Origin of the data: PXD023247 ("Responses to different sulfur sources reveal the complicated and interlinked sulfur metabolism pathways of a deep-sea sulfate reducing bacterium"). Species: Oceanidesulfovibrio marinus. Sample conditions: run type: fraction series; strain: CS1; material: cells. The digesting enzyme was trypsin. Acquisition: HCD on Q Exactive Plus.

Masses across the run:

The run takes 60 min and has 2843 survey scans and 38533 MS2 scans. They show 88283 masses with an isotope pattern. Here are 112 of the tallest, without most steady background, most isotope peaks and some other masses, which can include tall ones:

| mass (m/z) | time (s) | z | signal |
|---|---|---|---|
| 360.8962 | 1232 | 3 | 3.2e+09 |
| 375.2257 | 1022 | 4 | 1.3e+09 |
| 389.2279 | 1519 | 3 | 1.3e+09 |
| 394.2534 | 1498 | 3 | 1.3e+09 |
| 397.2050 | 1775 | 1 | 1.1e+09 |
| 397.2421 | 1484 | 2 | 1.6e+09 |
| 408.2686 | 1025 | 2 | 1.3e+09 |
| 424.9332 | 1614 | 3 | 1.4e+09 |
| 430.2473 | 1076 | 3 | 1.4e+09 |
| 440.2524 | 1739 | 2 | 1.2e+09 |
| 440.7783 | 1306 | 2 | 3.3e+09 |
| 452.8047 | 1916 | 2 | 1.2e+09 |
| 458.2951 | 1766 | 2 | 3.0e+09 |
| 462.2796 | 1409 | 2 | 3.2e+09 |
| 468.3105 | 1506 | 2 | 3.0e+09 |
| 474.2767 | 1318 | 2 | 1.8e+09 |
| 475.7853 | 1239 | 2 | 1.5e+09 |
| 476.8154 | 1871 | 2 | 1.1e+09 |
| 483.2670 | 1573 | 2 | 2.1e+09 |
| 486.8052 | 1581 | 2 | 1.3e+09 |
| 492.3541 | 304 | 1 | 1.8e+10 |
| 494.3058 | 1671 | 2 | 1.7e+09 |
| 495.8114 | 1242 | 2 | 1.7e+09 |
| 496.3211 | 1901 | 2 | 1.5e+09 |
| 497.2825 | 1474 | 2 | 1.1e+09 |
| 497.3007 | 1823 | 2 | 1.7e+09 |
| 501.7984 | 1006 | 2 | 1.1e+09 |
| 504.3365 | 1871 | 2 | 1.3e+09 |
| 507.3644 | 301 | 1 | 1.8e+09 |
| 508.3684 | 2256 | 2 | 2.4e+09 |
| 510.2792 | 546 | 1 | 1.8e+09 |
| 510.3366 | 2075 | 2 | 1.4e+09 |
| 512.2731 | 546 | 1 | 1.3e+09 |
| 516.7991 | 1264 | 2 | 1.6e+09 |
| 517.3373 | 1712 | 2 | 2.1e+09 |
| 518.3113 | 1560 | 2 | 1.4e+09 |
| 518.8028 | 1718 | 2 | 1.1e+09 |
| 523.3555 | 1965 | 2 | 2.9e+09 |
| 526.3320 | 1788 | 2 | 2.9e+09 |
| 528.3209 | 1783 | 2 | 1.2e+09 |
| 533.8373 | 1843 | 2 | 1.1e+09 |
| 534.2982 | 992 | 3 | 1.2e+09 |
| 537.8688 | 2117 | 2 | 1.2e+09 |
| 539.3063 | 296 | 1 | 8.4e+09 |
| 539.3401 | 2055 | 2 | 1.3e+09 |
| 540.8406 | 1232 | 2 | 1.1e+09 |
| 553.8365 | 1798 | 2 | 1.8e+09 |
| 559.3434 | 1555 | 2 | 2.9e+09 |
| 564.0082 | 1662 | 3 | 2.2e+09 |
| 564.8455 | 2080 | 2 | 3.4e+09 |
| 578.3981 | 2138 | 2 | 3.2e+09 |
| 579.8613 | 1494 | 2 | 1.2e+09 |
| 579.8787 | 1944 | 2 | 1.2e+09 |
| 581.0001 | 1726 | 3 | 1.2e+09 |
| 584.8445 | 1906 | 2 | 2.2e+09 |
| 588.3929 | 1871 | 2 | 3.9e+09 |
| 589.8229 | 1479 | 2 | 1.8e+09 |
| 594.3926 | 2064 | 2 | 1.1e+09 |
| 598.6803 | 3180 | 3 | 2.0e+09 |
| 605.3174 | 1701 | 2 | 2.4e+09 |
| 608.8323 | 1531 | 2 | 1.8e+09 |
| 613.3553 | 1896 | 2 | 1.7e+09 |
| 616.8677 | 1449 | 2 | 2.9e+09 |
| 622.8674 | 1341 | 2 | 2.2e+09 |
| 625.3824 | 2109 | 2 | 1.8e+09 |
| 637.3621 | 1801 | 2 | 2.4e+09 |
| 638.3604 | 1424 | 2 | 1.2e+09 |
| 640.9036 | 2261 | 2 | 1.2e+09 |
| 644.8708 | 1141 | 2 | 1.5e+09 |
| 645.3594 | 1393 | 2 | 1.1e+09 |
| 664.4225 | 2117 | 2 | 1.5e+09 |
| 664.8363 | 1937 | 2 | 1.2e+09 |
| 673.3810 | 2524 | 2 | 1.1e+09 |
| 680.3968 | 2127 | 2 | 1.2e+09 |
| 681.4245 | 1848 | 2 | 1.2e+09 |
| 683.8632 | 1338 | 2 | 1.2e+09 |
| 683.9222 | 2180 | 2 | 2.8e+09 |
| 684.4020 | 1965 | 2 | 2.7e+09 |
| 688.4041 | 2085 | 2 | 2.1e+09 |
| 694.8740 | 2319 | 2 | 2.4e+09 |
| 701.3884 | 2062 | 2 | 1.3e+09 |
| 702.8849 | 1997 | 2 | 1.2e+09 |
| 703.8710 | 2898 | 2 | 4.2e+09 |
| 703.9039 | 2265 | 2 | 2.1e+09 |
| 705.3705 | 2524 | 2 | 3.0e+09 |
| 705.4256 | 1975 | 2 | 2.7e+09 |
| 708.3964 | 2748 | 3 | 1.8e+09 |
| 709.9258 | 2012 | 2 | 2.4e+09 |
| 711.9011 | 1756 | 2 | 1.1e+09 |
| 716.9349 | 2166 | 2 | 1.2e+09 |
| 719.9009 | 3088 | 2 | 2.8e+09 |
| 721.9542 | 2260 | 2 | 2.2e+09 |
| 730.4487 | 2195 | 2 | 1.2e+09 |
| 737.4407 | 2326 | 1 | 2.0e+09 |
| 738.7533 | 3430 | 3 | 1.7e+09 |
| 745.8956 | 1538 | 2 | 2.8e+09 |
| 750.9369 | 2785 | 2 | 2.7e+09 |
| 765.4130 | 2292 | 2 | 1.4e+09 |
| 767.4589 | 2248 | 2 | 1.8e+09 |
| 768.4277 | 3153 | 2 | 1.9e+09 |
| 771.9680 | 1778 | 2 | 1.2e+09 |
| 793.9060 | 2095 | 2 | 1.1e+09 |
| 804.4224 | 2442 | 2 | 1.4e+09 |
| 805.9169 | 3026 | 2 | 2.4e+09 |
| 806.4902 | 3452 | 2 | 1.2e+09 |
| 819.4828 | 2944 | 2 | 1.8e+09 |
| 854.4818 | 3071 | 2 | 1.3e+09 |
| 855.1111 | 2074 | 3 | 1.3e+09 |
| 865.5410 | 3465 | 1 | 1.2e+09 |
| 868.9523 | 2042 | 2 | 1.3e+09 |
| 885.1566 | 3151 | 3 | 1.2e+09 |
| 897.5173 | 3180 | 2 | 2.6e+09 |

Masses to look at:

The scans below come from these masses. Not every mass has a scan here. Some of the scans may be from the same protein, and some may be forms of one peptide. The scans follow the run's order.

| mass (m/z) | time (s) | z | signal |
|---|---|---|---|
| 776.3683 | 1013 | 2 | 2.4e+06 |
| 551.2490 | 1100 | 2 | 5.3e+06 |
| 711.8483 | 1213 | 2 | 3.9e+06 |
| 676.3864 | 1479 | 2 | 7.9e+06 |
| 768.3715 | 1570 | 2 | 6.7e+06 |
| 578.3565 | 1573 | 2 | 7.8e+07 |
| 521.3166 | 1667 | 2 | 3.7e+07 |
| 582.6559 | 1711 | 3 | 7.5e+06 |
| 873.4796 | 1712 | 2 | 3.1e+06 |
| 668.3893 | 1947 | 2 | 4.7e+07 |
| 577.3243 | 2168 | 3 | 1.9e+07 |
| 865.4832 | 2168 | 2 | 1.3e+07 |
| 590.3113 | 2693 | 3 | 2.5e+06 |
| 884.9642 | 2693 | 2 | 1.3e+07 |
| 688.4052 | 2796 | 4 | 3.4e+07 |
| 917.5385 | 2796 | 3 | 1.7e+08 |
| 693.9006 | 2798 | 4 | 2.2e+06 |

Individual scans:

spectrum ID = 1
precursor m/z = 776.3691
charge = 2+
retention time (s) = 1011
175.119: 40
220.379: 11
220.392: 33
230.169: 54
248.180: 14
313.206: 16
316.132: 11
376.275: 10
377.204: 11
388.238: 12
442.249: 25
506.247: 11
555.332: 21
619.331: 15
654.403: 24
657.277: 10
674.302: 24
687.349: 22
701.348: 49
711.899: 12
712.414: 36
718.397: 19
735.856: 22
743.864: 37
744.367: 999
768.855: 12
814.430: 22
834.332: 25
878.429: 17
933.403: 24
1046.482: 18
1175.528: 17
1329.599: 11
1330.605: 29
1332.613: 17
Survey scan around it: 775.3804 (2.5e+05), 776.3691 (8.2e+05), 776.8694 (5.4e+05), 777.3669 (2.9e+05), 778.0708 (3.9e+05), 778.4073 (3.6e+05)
Match: (tmt)-M(ox)EIVC(cam)PNC(cam)QR - very likely, 90%
Ions assigned:
m/z 175.119: y1
m/z 674.302: y5
m/z 834.332: y6
m/z 933.403: y7
m/z 1046.482: y8
m/z 1175.528: y9
m/z 377.204: b1
m/z 506.247: b2
m/z 619.331: b3
m/z 718.397: b4
m/z 878.429: b5
m/z 657.277: y5-NH3
m/z 442.249: b2-CH4SO
m/z 555.332: b3-CH4SO
m/z 654.403: b4-CH4SO
m/z 814.430: b5-CH4SO
m/z 744.367: prec-CH4SO++
m/z 230.169: cleaved tag

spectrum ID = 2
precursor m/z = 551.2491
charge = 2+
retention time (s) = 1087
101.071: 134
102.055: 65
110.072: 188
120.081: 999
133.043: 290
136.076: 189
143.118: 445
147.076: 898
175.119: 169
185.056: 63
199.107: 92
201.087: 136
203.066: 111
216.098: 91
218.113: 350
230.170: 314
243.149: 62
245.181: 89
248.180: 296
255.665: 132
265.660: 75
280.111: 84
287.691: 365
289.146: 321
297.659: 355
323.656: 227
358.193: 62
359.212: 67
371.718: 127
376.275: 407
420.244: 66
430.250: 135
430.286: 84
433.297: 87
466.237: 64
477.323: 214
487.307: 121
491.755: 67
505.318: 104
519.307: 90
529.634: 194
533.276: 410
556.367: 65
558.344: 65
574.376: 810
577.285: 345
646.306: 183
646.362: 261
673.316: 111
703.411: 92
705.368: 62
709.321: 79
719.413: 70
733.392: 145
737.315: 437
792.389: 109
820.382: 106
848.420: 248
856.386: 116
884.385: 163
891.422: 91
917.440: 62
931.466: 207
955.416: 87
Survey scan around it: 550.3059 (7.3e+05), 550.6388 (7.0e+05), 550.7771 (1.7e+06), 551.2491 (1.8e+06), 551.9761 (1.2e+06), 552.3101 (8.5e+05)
Match: unidentified

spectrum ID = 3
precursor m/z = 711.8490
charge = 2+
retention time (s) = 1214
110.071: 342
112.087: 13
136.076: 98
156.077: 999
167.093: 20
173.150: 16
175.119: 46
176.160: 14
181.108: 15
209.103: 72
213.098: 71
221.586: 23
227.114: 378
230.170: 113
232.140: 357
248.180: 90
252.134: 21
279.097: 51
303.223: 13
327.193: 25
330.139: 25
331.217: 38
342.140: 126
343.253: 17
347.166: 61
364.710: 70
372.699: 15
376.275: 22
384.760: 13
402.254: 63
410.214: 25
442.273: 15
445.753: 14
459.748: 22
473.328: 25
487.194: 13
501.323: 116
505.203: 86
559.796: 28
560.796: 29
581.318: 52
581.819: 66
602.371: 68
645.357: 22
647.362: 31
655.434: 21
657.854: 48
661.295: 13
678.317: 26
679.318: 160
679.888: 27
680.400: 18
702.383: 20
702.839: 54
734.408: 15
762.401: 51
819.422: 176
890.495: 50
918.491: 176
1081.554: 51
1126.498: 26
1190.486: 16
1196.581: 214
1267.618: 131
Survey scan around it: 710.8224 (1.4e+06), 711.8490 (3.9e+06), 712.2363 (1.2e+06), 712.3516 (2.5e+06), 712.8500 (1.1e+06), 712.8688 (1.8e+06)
Match: (tmt)-TAVTC(cam)GVYDAH - near certain, 99%
Ions assigned:
m/z 156.077: y1
m/z 227.114: y2
m/z 342.140: y3
m/z 505.203: y4
m/z 661.295: y6
m/z 331.217: b1
m/z 402.254: b2
m/z 501.323: b3
m/z 602.371: b4
m/z 762.401: b5
m/z 819.422: b6
m/z 918.491: b7
m/z 1081.554: b8
m/z 1196.581: b9
m/z 1267.618: b10
m/z 209.103: y2-H2O
m/z 487.194: y4-H2O
m/z 303.223: a1
m/z 473.328: a3
m/z 734.408: a5
m/z 890.495: a7
m/z 702.839: prec-H2O++
m/z 279.097: YD internal
m/z 110.071: imm(H)
m/z 136.076: imm(Y)
m/z 230.170: cleaved tag

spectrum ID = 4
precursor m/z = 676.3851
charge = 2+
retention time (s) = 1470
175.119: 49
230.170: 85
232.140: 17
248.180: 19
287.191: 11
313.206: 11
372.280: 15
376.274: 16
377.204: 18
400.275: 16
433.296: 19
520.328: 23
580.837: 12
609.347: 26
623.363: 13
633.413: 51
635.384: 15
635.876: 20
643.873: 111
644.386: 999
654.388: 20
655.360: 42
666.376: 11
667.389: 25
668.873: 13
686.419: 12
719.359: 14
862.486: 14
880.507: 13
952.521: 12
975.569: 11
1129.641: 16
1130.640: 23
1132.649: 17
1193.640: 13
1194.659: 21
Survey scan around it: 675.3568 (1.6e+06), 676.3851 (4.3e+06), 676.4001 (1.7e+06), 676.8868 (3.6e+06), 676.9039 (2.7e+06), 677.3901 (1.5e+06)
Match: (tmt)-M(ox)LNDISGK(tmt) - very likely, 85%; else something unlisted - long shot, 15%
Ions assigned:
m/z 376.274: y1
m/z 433.296: y2
m/z 520.328: y3
m/z 633.413: y4
m/z 862.486: y6
m/z 975.569: y7
m/z 377.204: b1
m/z 719.359: b4
m/z 655.360: b4-CH4SO
m/z 644.386: prec-CH4SO++
m/z 230.170: cleaved tag

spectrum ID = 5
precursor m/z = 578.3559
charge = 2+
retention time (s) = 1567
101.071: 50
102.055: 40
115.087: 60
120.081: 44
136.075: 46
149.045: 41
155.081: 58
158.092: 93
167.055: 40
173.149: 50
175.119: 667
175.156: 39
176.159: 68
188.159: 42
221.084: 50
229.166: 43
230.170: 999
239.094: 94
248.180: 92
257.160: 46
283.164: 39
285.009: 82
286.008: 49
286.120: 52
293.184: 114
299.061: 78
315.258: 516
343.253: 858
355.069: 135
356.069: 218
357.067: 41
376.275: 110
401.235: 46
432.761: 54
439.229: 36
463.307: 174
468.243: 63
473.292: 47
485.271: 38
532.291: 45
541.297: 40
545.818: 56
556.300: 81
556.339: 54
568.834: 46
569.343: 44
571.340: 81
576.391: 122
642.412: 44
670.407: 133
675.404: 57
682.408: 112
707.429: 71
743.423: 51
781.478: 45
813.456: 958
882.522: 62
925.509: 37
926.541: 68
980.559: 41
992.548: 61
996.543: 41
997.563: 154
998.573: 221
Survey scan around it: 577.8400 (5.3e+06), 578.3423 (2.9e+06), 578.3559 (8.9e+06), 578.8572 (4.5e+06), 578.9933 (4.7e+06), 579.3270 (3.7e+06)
Match: (tmt)-LPAGNVTVR - near certain, 98%
Ions assigned:
m/z 175.119: y1
m/z 813.456: y8
m/z 343.253: b1
m/z 682.408: b5
m/z 781.478: b6
m/z 882.522: b7
m/z 158.092: y1-NH3
m/z 257.160: y2-NH3
m/z 315.258: a1
m/z 439.229: PAGNV internal
m/z 230.170: cleaved tag

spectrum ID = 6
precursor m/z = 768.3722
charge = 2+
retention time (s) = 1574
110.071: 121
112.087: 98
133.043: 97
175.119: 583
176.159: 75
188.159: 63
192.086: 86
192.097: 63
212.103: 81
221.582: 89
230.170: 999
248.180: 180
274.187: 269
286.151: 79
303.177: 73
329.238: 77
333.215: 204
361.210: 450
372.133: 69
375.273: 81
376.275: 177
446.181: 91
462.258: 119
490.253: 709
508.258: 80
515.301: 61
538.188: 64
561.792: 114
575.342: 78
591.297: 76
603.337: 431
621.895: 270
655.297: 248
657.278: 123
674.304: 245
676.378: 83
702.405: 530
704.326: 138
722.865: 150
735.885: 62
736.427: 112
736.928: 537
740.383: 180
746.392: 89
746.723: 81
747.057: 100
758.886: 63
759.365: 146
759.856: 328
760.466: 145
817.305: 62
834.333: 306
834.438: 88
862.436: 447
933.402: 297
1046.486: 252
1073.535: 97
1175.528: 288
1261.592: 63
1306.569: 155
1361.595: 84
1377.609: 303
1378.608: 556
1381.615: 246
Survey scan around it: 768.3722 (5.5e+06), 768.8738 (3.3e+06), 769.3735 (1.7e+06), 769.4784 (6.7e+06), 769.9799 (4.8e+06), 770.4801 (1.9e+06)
Relative to scan 1, the neutral mass is about 15.99 Da lighter. Recurring here: scan 1's y1, y5, y6, y7, y8 and y9. Moved by the same mass: scan 1's b1 to 361.210, b2 to 490.253, b3 to 603.337, b4 to 702.405, b5 to 862.436.
Match: (tmt)-MEIVC(cam)PNC(cam)QR - near certain, 99%
Ions assigned:
m/z 175.119: y1
m/z 303.177: y2
m/z 674.304: y5
m/z 834.333: y6
m/z 933.402: y7
m/z 1046.486: y8
m/z 1175.528: y9
m/z 361.210: b1
m/z 490.253: b2
m/z 603.337: b3
m/z 702.405: b4
m/z 862.436: b5
m/z 1073.535: b7
m/z 286.151: y2-NH3
m/z 446.181: y3-NH3
m/z 657.278: y5-NH3
m/z 817.305: y6-NH3
m/z 333.215: a1
m/z 462.258: a2
m/z 575.342: a3
m/z 834.438: a5
m/z 759.365: prec-H2O++
m/z 759.856: prec-NH3++
m/z 212.103: PN internal
m/z 372.133: C(cam)PN internal
m/z 112.087: imm(R-NH3)
m/z 133.043: imm(C(cam))
m/z 230.170: cleaved tag

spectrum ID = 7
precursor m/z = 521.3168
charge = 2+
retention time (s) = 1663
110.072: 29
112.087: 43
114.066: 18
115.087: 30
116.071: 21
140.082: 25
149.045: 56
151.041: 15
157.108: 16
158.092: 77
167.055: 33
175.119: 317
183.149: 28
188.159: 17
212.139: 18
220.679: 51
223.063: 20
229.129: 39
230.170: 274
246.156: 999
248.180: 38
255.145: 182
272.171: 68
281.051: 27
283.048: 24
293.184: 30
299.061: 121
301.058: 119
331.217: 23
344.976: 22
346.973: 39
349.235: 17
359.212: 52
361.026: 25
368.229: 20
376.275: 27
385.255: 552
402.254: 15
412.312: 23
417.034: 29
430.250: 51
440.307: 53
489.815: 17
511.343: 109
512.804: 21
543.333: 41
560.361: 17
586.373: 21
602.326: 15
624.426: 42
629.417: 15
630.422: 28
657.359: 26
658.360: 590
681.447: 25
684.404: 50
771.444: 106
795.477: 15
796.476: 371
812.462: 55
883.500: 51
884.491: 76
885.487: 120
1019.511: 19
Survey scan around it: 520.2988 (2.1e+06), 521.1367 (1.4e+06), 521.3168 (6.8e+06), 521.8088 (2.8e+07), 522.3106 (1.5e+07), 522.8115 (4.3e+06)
Match: (tmt)-PLAIGDAR - near certain, 99%
Ions assigned:
m/z 175.119: y1
m/z 246.156: y2
m/z 602.326: y6
m/z 440.307: b2
m/z 511.343: b3
m/z 624.426: b4
m/z 681.447: b5
m/z 796.476: b6
m/z 157.108: y1-H2O
m/z 158.092: y1-NH3
m/z 229.129: y2-NH3
m/z 412.312: a2
m/z 512.804: prec-NH3++
m/z 112.087: imm(R-NH3)
m/z 230.170: cleaved tag

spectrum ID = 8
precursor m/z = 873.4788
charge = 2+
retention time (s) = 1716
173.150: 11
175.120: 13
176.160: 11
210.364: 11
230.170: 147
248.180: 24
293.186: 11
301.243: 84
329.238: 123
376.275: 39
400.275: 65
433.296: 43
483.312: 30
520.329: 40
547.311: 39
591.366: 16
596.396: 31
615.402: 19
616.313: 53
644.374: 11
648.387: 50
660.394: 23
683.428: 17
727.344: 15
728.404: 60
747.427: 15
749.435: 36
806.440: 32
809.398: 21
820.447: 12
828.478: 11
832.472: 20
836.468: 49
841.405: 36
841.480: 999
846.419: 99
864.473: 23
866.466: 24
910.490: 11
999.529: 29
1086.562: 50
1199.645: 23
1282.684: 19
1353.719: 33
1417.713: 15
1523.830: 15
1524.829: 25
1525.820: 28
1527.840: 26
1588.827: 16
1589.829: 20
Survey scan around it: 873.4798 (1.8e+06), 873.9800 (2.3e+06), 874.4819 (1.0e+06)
Match: (tmt)-VAM(ox)LSYSTGASGK(tmt) - near certain, 99%
Ions assigned:
m/z 376.275: y1
m/z 433.296: y2
m/z 520.329: y3
m/z 591.366: y4
m/z 648.387: y5
m/z 749.435: y6
m/z 836.468: y7
m/z 999.529: y8
m/z 1086.562: y9
m/z 1199.645: y10
m/z 1417.713: y12
m/z 329.238: b1
m/z 400.275: b2
m/z 547.311: b3
m/z 660.394: b4
m/z 747.427: b5
m/z 910.490: b6
m/z 1282.684: y11-CH4SO
m/z 1353.719: y12-CH4SO
m/z 483.312: b3-CH4SO
m/z 596.396: b4-CH4SO
m/z 683.428: b5-CH4SO
m/z 301.243: a1
m/z 841.480: prec-CH4SO++
m/z 864.473: prec-H2O++
m/z 230.170: cleaved tag

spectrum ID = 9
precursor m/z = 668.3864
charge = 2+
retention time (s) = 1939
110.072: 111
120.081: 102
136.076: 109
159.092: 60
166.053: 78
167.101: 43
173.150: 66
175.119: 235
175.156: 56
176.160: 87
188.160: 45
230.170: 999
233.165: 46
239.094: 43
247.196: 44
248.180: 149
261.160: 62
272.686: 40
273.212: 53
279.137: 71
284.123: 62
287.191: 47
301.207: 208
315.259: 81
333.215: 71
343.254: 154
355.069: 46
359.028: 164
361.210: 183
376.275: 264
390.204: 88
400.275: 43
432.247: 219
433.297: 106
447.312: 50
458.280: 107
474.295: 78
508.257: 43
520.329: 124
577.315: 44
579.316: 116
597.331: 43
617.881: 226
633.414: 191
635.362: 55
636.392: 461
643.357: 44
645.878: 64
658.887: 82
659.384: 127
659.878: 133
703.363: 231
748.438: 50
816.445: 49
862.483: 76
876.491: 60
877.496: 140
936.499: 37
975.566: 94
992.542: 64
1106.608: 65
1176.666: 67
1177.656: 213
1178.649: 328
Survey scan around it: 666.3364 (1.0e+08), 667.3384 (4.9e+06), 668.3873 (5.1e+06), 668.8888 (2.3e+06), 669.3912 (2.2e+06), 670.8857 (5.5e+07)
Against scan 4, this peptide measures about 16.00 Da lighter. Shared peaks include that scan's y1, y2, y3, y4, y6 and y7. Moved by the same mass: that scan's b1 to 361.210, b4 to 703.363.
Match: (tmt)-MLNDISGK(tmt) - very likely, 90%
Ions assigned:
m/z 376.275: y1
m/z 433.297: y2
m/z 520.329: y3
m/z 633.414: y4
m/z 748.438: y5
m/z 862.483: y6
m/z 975.566: y7
m/z 361.210: b1
m/z 474.295: b2
m/z 703.363: b4
m/z 816.445: b5
m/z 333.215: a1
m/z 659.384: prec-H2O++
m/z 659.878: prec-NH3++
m/z 230.170: cleaved tag

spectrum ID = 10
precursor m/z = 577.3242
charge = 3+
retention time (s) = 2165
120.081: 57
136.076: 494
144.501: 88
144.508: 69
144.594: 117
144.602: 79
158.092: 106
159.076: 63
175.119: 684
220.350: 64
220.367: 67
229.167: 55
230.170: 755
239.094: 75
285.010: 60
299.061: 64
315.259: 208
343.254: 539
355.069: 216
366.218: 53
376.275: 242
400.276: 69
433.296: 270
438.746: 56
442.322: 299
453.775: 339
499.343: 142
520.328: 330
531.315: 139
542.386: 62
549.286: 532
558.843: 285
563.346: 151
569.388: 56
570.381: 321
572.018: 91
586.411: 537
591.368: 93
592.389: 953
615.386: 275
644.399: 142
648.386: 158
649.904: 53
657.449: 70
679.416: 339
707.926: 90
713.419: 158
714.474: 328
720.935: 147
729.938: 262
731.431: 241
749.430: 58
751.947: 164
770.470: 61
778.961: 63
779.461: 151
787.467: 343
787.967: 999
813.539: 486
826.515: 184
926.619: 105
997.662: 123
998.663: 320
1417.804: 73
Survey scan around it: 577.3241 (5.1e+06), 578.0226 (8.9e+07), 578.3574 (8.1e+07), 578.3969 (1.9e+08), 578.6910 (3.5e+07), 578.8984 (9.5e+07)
Against scan 8, the neutral mass is about 15.99 Da lighter. The peaks in common include that scan's b2, y1, y2, y3, y4, y5 and y6. Moved by the same mass: scan 8's b3 to 531.315, b4 to 644.399, b5 to 731.431.
Match: (tmt)-VAMLSYSTGASGK(tmt) - near certain, 99%
Ions assigned:
m/z 376.275: y1
m/z 433.296: y2
m/z 520.328: y3
m/z 591.368: y4
m/z 648.386: y5
m/z 749.430: y6
m/z 400.276: b2
m/z 531.315: b3
m/z 644.399: b4
m/z 731.431: b5
m/z 366.218: y6-H2O++
m/z 713.419: b5-H2O
m/z 136.076: imm(Y)
m/z 230.170: cleaved tag

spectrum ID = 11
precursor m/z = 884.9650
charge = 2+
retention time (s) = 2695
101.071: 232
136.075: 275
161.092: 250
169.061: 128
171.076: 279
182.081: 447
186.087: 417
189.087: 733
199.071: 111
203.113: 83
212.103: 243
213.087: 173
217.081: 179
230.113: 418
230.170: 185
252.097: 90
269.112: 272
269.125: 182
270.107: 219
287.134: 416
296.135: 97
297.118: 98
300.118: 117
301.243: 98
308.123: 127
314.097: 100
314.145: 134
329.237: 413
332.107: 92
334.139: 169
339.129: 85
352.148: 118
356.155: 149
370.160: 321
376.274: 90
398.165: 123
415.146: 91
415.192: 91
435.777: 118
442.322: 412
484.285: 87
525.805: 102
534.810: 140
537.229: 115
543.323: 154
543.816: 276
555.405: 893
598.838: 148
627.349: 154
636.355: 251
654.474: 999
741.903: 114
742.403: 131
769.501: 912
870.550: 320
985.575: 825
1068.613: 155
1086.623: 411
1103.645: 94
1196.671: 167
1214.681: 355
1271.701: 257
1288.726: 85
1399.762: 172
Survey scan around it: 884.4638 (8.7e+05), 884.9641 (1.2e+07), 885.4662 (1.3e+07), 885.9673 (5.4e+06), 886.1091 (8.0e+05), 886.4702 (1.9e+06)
Match: (tmt)-VLLVDTDTQGQTSY - near certain, 99%
Ions assigned:
m/z 182.081: y1
m/z 269.112: y2
m/z 370.160: y3
m/z 329.237: b1
m/z 442.322: b2
m/z 555.405: b3
m/z 654.474: b4
m/z 769.501: b5
m/z 870.550: b6
m/z 985.575: b7
m/z 1086.623: b8
m/z 1214.681: b9
m/z 1271.701: b10
m/z 1399.762: b11
m/z 352.148: y3-H2O
m/z 537.229: y5-H2O
m/z 1068.613: b8-H2O
m/z 1196.671: b9-H2O
m/z 301.243: a1
m/z 161.092: TS-CO internal
m/z 171.076: TS-H2O internal
m/z 186.087: QG internal
m/z 189.087: TS internal
m/z 199.071: DT-H2O internal
m/z 212.103: TQ-H2O internal
m/z 217.081: DT internal
m/z 230.113: TQ internal
m/z 269.125: TQG-H2O internal
m/z 287.134: TQG internal
m/z 314.097: DTD-H2O internal
m/z 314.145: QGQ internal
m/z 332.107: DTD internal
m/z 415.192: TQGQ internal
m/z 101.071: imm(Q)
m/z 136.075: imm(Y)
m/z 230.170: cleaved tag

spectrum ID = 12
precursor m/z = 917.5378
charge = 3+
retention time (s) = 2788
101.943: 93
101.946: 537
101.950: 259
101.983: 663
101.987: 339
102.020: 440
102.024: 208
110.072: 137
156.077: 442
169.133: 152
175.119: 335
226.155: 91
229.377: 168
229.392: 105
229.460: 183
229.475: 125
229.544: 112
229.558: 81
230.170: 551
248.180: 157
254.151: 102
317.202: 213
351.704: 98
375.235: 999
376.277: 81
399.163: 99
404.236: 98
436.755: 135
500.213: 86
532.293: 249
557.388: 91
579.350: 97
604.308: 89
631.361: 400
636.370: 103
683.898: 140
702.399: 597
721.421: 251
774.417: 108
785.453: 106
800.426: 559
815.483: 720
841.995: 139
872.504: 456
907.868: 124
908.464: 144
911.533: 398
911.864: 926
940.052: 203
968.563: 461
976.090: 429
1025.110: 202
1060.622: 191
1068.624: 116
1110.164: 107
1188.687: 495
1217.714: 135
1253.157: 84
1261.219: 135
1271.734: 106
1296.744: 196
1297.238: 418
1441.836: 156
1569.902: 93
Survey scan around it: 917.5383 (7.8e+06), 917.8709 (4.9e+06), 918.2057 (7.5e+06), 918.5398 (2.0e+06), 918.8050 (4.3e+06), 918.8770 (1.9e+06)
Match: (tmt)-SSGAVAIGPVLQGLNK(tmt)PVNDLSR - near certain, 99%
Ions assigned:
m/z 175.119: y1
m/z 375.235: y3
m/z 604.308: y5
m/z 800.426: y7
m/z 579.350: y8++
m/z 1271.734: y9
m/z 636.370: y9++
m/z 1441.836: y11
m/z 721.421: y11++
m/z 1569.902: y12
m/z 785.453: y12++
m/z 841.995: y13++
m/z 940.052: y15++
m/z 968.563: y16++
m/z 1025.110: y17++
m/z 1060.622: y18++
m/z 1110.164: y19++
m/z 1217.714: y22++
m/z 317.202: b1
m/z 404.236: b2
m/z 532.293: b4
m/z 631.361: b5
m/z 702.399: b6
m/z 815.483: b7
m/z 872.504: b8
m/z 1068.624: b10
m/z 976.090: b16++
m/z 1188.687: b20++
m/z 683.898: y10-H2O++
m/z 911.533: prec-H2O+++
m/z 911.864: prec-NH3+++
m/z 254.151: GPV internal
m/z 230.170: cleaved tag

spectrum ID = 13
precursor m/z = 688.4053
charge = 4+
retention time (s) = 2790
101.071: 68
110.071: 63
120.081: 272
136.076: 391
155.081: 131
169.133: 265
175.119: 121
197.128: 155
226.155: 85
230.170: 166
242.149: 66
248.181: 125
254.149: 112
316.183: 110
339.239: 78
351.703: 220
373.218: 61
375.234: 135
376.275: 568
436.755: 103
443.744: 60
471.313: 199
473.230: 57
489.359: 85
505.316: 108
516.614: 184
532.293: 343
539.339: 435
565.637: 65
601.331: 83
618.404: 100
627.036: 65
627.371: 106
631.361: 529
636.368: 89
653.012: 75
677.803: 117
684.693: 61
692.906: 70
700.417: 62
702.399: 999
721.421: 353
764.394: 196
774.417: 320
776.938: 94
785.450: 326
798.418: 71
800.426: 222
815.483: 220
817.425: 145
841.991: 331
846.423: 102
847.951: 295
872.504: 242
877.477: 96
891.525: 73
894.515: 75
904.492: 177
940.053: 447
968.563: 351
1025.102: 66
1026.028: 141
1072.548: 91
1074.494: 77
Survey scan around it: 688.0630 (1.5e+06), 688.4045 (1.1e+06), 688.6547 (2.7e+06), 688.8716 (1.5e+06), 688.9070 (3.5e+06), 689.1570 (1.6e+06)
The same neutral mass as scan 12, in a different charge state and at about the same time. Shared peaks include scan 12's y7, y9++, y11++, y12++, y13++, y15++, y16++ and y17++.
Match: (tmt)-SSGAVAIGPVLQGLNK(tmt)PVNDLSR - near certain, 99%
Ions assigned:
m/z 175.119: y1
m/z 375.234: y3
m/z 800.426: y7
m/z 636.368: y9++
m/z 692.906: y10++
m/z 721.421: y11++
m/z 785.450: y12++
m/z 841.991: y13++
m/z 891.525: y14++
m/z 940.053: y15++
m/z 627.036: y15+++
m/z 968.563: y16++
m/z 1025.102: y17++
m/z 532.293: b4
m/z 631.361: b5
m/z 702.399: b6
m/z 815.483: b7
m/z 872.504: b8
m/z 776.938: y12-NH3++
m/z 155.081: GP internal
m/z 169.133: PV-CO internal
m/z 197.128: PV internal
m/z 242.149: LQ internal
m/z 254.149: GPV internal
m/z 101.071: imm(Q)
m/z 230.170: cleaved tag
m/z 627.371: y15+++ M+1
Probably co-isolated: (tmt)-LSQAAGEADVFEEIK(tmt) (3+), giving y1 376.275, y2 489.359, y3 618.404, b5 700.417, y5 894.515, b9 1072.548

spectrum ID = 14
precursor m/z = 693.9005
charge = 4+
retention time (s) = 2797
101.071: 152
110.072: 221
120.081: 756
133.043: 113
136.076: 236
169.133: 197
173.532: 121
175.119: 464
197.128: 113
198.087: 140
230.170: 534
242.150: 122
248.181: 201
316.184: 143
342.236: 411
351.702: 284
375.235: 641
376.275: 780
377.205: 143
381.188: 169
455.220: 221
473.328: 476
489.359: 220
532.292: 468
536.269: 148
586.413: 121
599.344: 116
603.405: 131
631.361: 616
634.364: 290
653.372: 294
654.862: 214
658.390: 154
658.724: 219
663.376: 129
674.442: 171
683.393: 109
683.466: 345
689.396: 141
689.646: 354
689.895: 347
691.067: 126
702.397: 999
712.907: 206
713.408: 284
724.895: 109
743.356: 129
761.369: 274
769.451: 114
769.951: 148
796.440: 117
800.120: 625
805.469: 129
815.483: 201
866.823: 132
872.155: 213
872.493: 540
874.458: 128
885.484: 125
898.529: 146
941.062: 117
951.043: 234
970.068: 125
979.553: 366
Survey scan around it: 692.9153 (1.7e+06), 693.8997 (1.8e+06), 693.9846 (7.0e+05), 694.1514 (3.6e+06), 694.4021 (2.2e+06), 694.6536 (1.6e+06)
Match: (tmt)-SSGAVAIGPVLQGLNK(tmt)PVNDLSR, carrying a sodium ion in place of a proton (+21.982 Da) at an undetermined site - toss-up, 40%; else something unlisted - toss-up, 60%
Ions assigned:
m/z 175.119: y1
m/z 375.235: y3
m/z 796.440: y12++
m/z 951.043: y15++
m/z 634.364: y15+++
m/z 979.553: y16++
m/z 653.372: y16+++
m/z 691.067: y17+++
m/z 532.292: b4
m/z 631.361: b5
m/z 702.397: b6
m/z 815.483: b7
m/z 689.396: prec-H2O++++
m/z 689.646: prec-NH3++++
m/z 242.150: AVA internal
m/z 101.071: imm(Q)
m/z 230.170: cleaved tag
m/z 689.895: prec-NH3++++ M+1

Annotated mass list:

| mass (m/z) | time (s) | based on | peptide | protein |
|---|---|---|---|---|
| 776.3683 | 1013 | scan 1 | (tmt)-M(ox)EIVC(cam)PNC(cam)QR | Chromosome partitioning protein ParA (A0A6P1ZHI6) |
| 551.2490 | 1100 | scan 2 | not assigned | - |
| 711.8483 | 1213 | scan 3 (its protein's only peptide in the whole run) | (tmt)-TAVTC(cam)GVYDAH | cas6e (rests on one peptide) |
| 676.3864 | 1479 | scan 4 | (tmt)-M(ox)LNDISGK(tmt) | 4-hydroxythreonine-4-phosphate dehydrogenase (A0ABX6NBN6) |
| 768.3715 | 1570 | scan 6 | (tmt)-MEIVC(cam)PNC(cam)QR | Chromosome partitioning protein ParA (A0A6P1ZHI6) |
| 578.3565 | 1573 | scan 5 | (tmt)-LPAGNVTVR | Chromosome partitioning protein ParA (A0A6P1ZHI6) |
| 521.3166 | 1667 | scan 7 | (tmt)-PLAIGDAR | 4-hydroxythreonine-4-phosphate dehydrogenase (A0ABX6NBN6) |
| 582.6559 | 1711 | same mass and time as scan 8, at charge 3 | (tmt)-VAM(ox)LSYSTGASGK(tmt) | Phosphate acetyltransferase (A0ABX6NIH9) |
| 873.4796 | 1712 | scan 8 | (tmt)-VAM(ox)LSYSTGASGK(tmt) | Phosphate acetyltransferase (A0ABX6NIH9) |
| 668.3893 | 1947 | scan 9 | (tmt)-MLNDISGK(tmt) | 4-hydroxythreonine-4-phosphate dehydrogenase (A0ABX6NBN6) |
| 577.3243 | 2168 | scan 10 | (tmt)-VAMLSYSTGASGK(tmt) | Phosphate acetyltransferase (A0ABX6NIH9) |
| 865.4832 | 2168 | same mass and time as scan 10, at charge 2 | (tmt)-VAMLSYSTGASGK(tmt) | Phosphate acetyltransferase (A0ABX6NIH9) |
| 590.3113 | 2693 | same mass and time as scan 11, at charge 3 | (tmt)-VLLVDTDTQGQTSY | Chromosome partitioning protein ParA (A0A6P1ZHI6) |
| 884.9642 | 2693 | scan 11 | (tmt)-VLLVDTDTQGQTSY | Chromosome partitioning protein ParA (A0A6P1ZHI6) |
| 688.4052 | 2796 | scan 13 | (tmt)-SSGAVAIGPVLQGLNK(tmt)PVNDLSR | Phosphate acetyltransferase (A0ABX6NIH9) |
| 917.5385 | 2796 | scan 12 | (tmt)-SSGAVAIGPVLQGLNK(tmt)PVNDLSR | Phosphate acetyltransferase (A0ABX6NIH9) |
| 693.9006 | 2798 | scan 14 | (tmt)-SSGAVAIGPVLQGLNK(tmt)PVNDLSR with a sodium ion in place of a proton (+21.982 Da) (unlocalised) (only a guess) | Phosphate acetyltransferase (A0ABX6NIH9), if the peptide is right |

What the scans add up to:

- Scans 1, 5, 6 and 11: 3 peptides of Chromosome partitioning protein ParA (DQK91_09210, A0A6P1ZHI6). These scans cover residues 1-10, 19-27 and 72-85 of its 288 residues.
- Scans 4, 7 and 9: 2 peptides of 4-hydroxythreonine-4-phosphate dehydrogenase (E8L03_03245, A0ABX6NBN6). These scans cover residues 25-32 and 37-44 of its 335 residues.
- Scans 8, 10, 12 and 13: 2 peptides of Phosphate acetyltransferase (E8L03_10970, A0ABX6NIH9). These scans cover residues 573-585 and 657-679 of its 704 residues. Scan 14 may belong here too.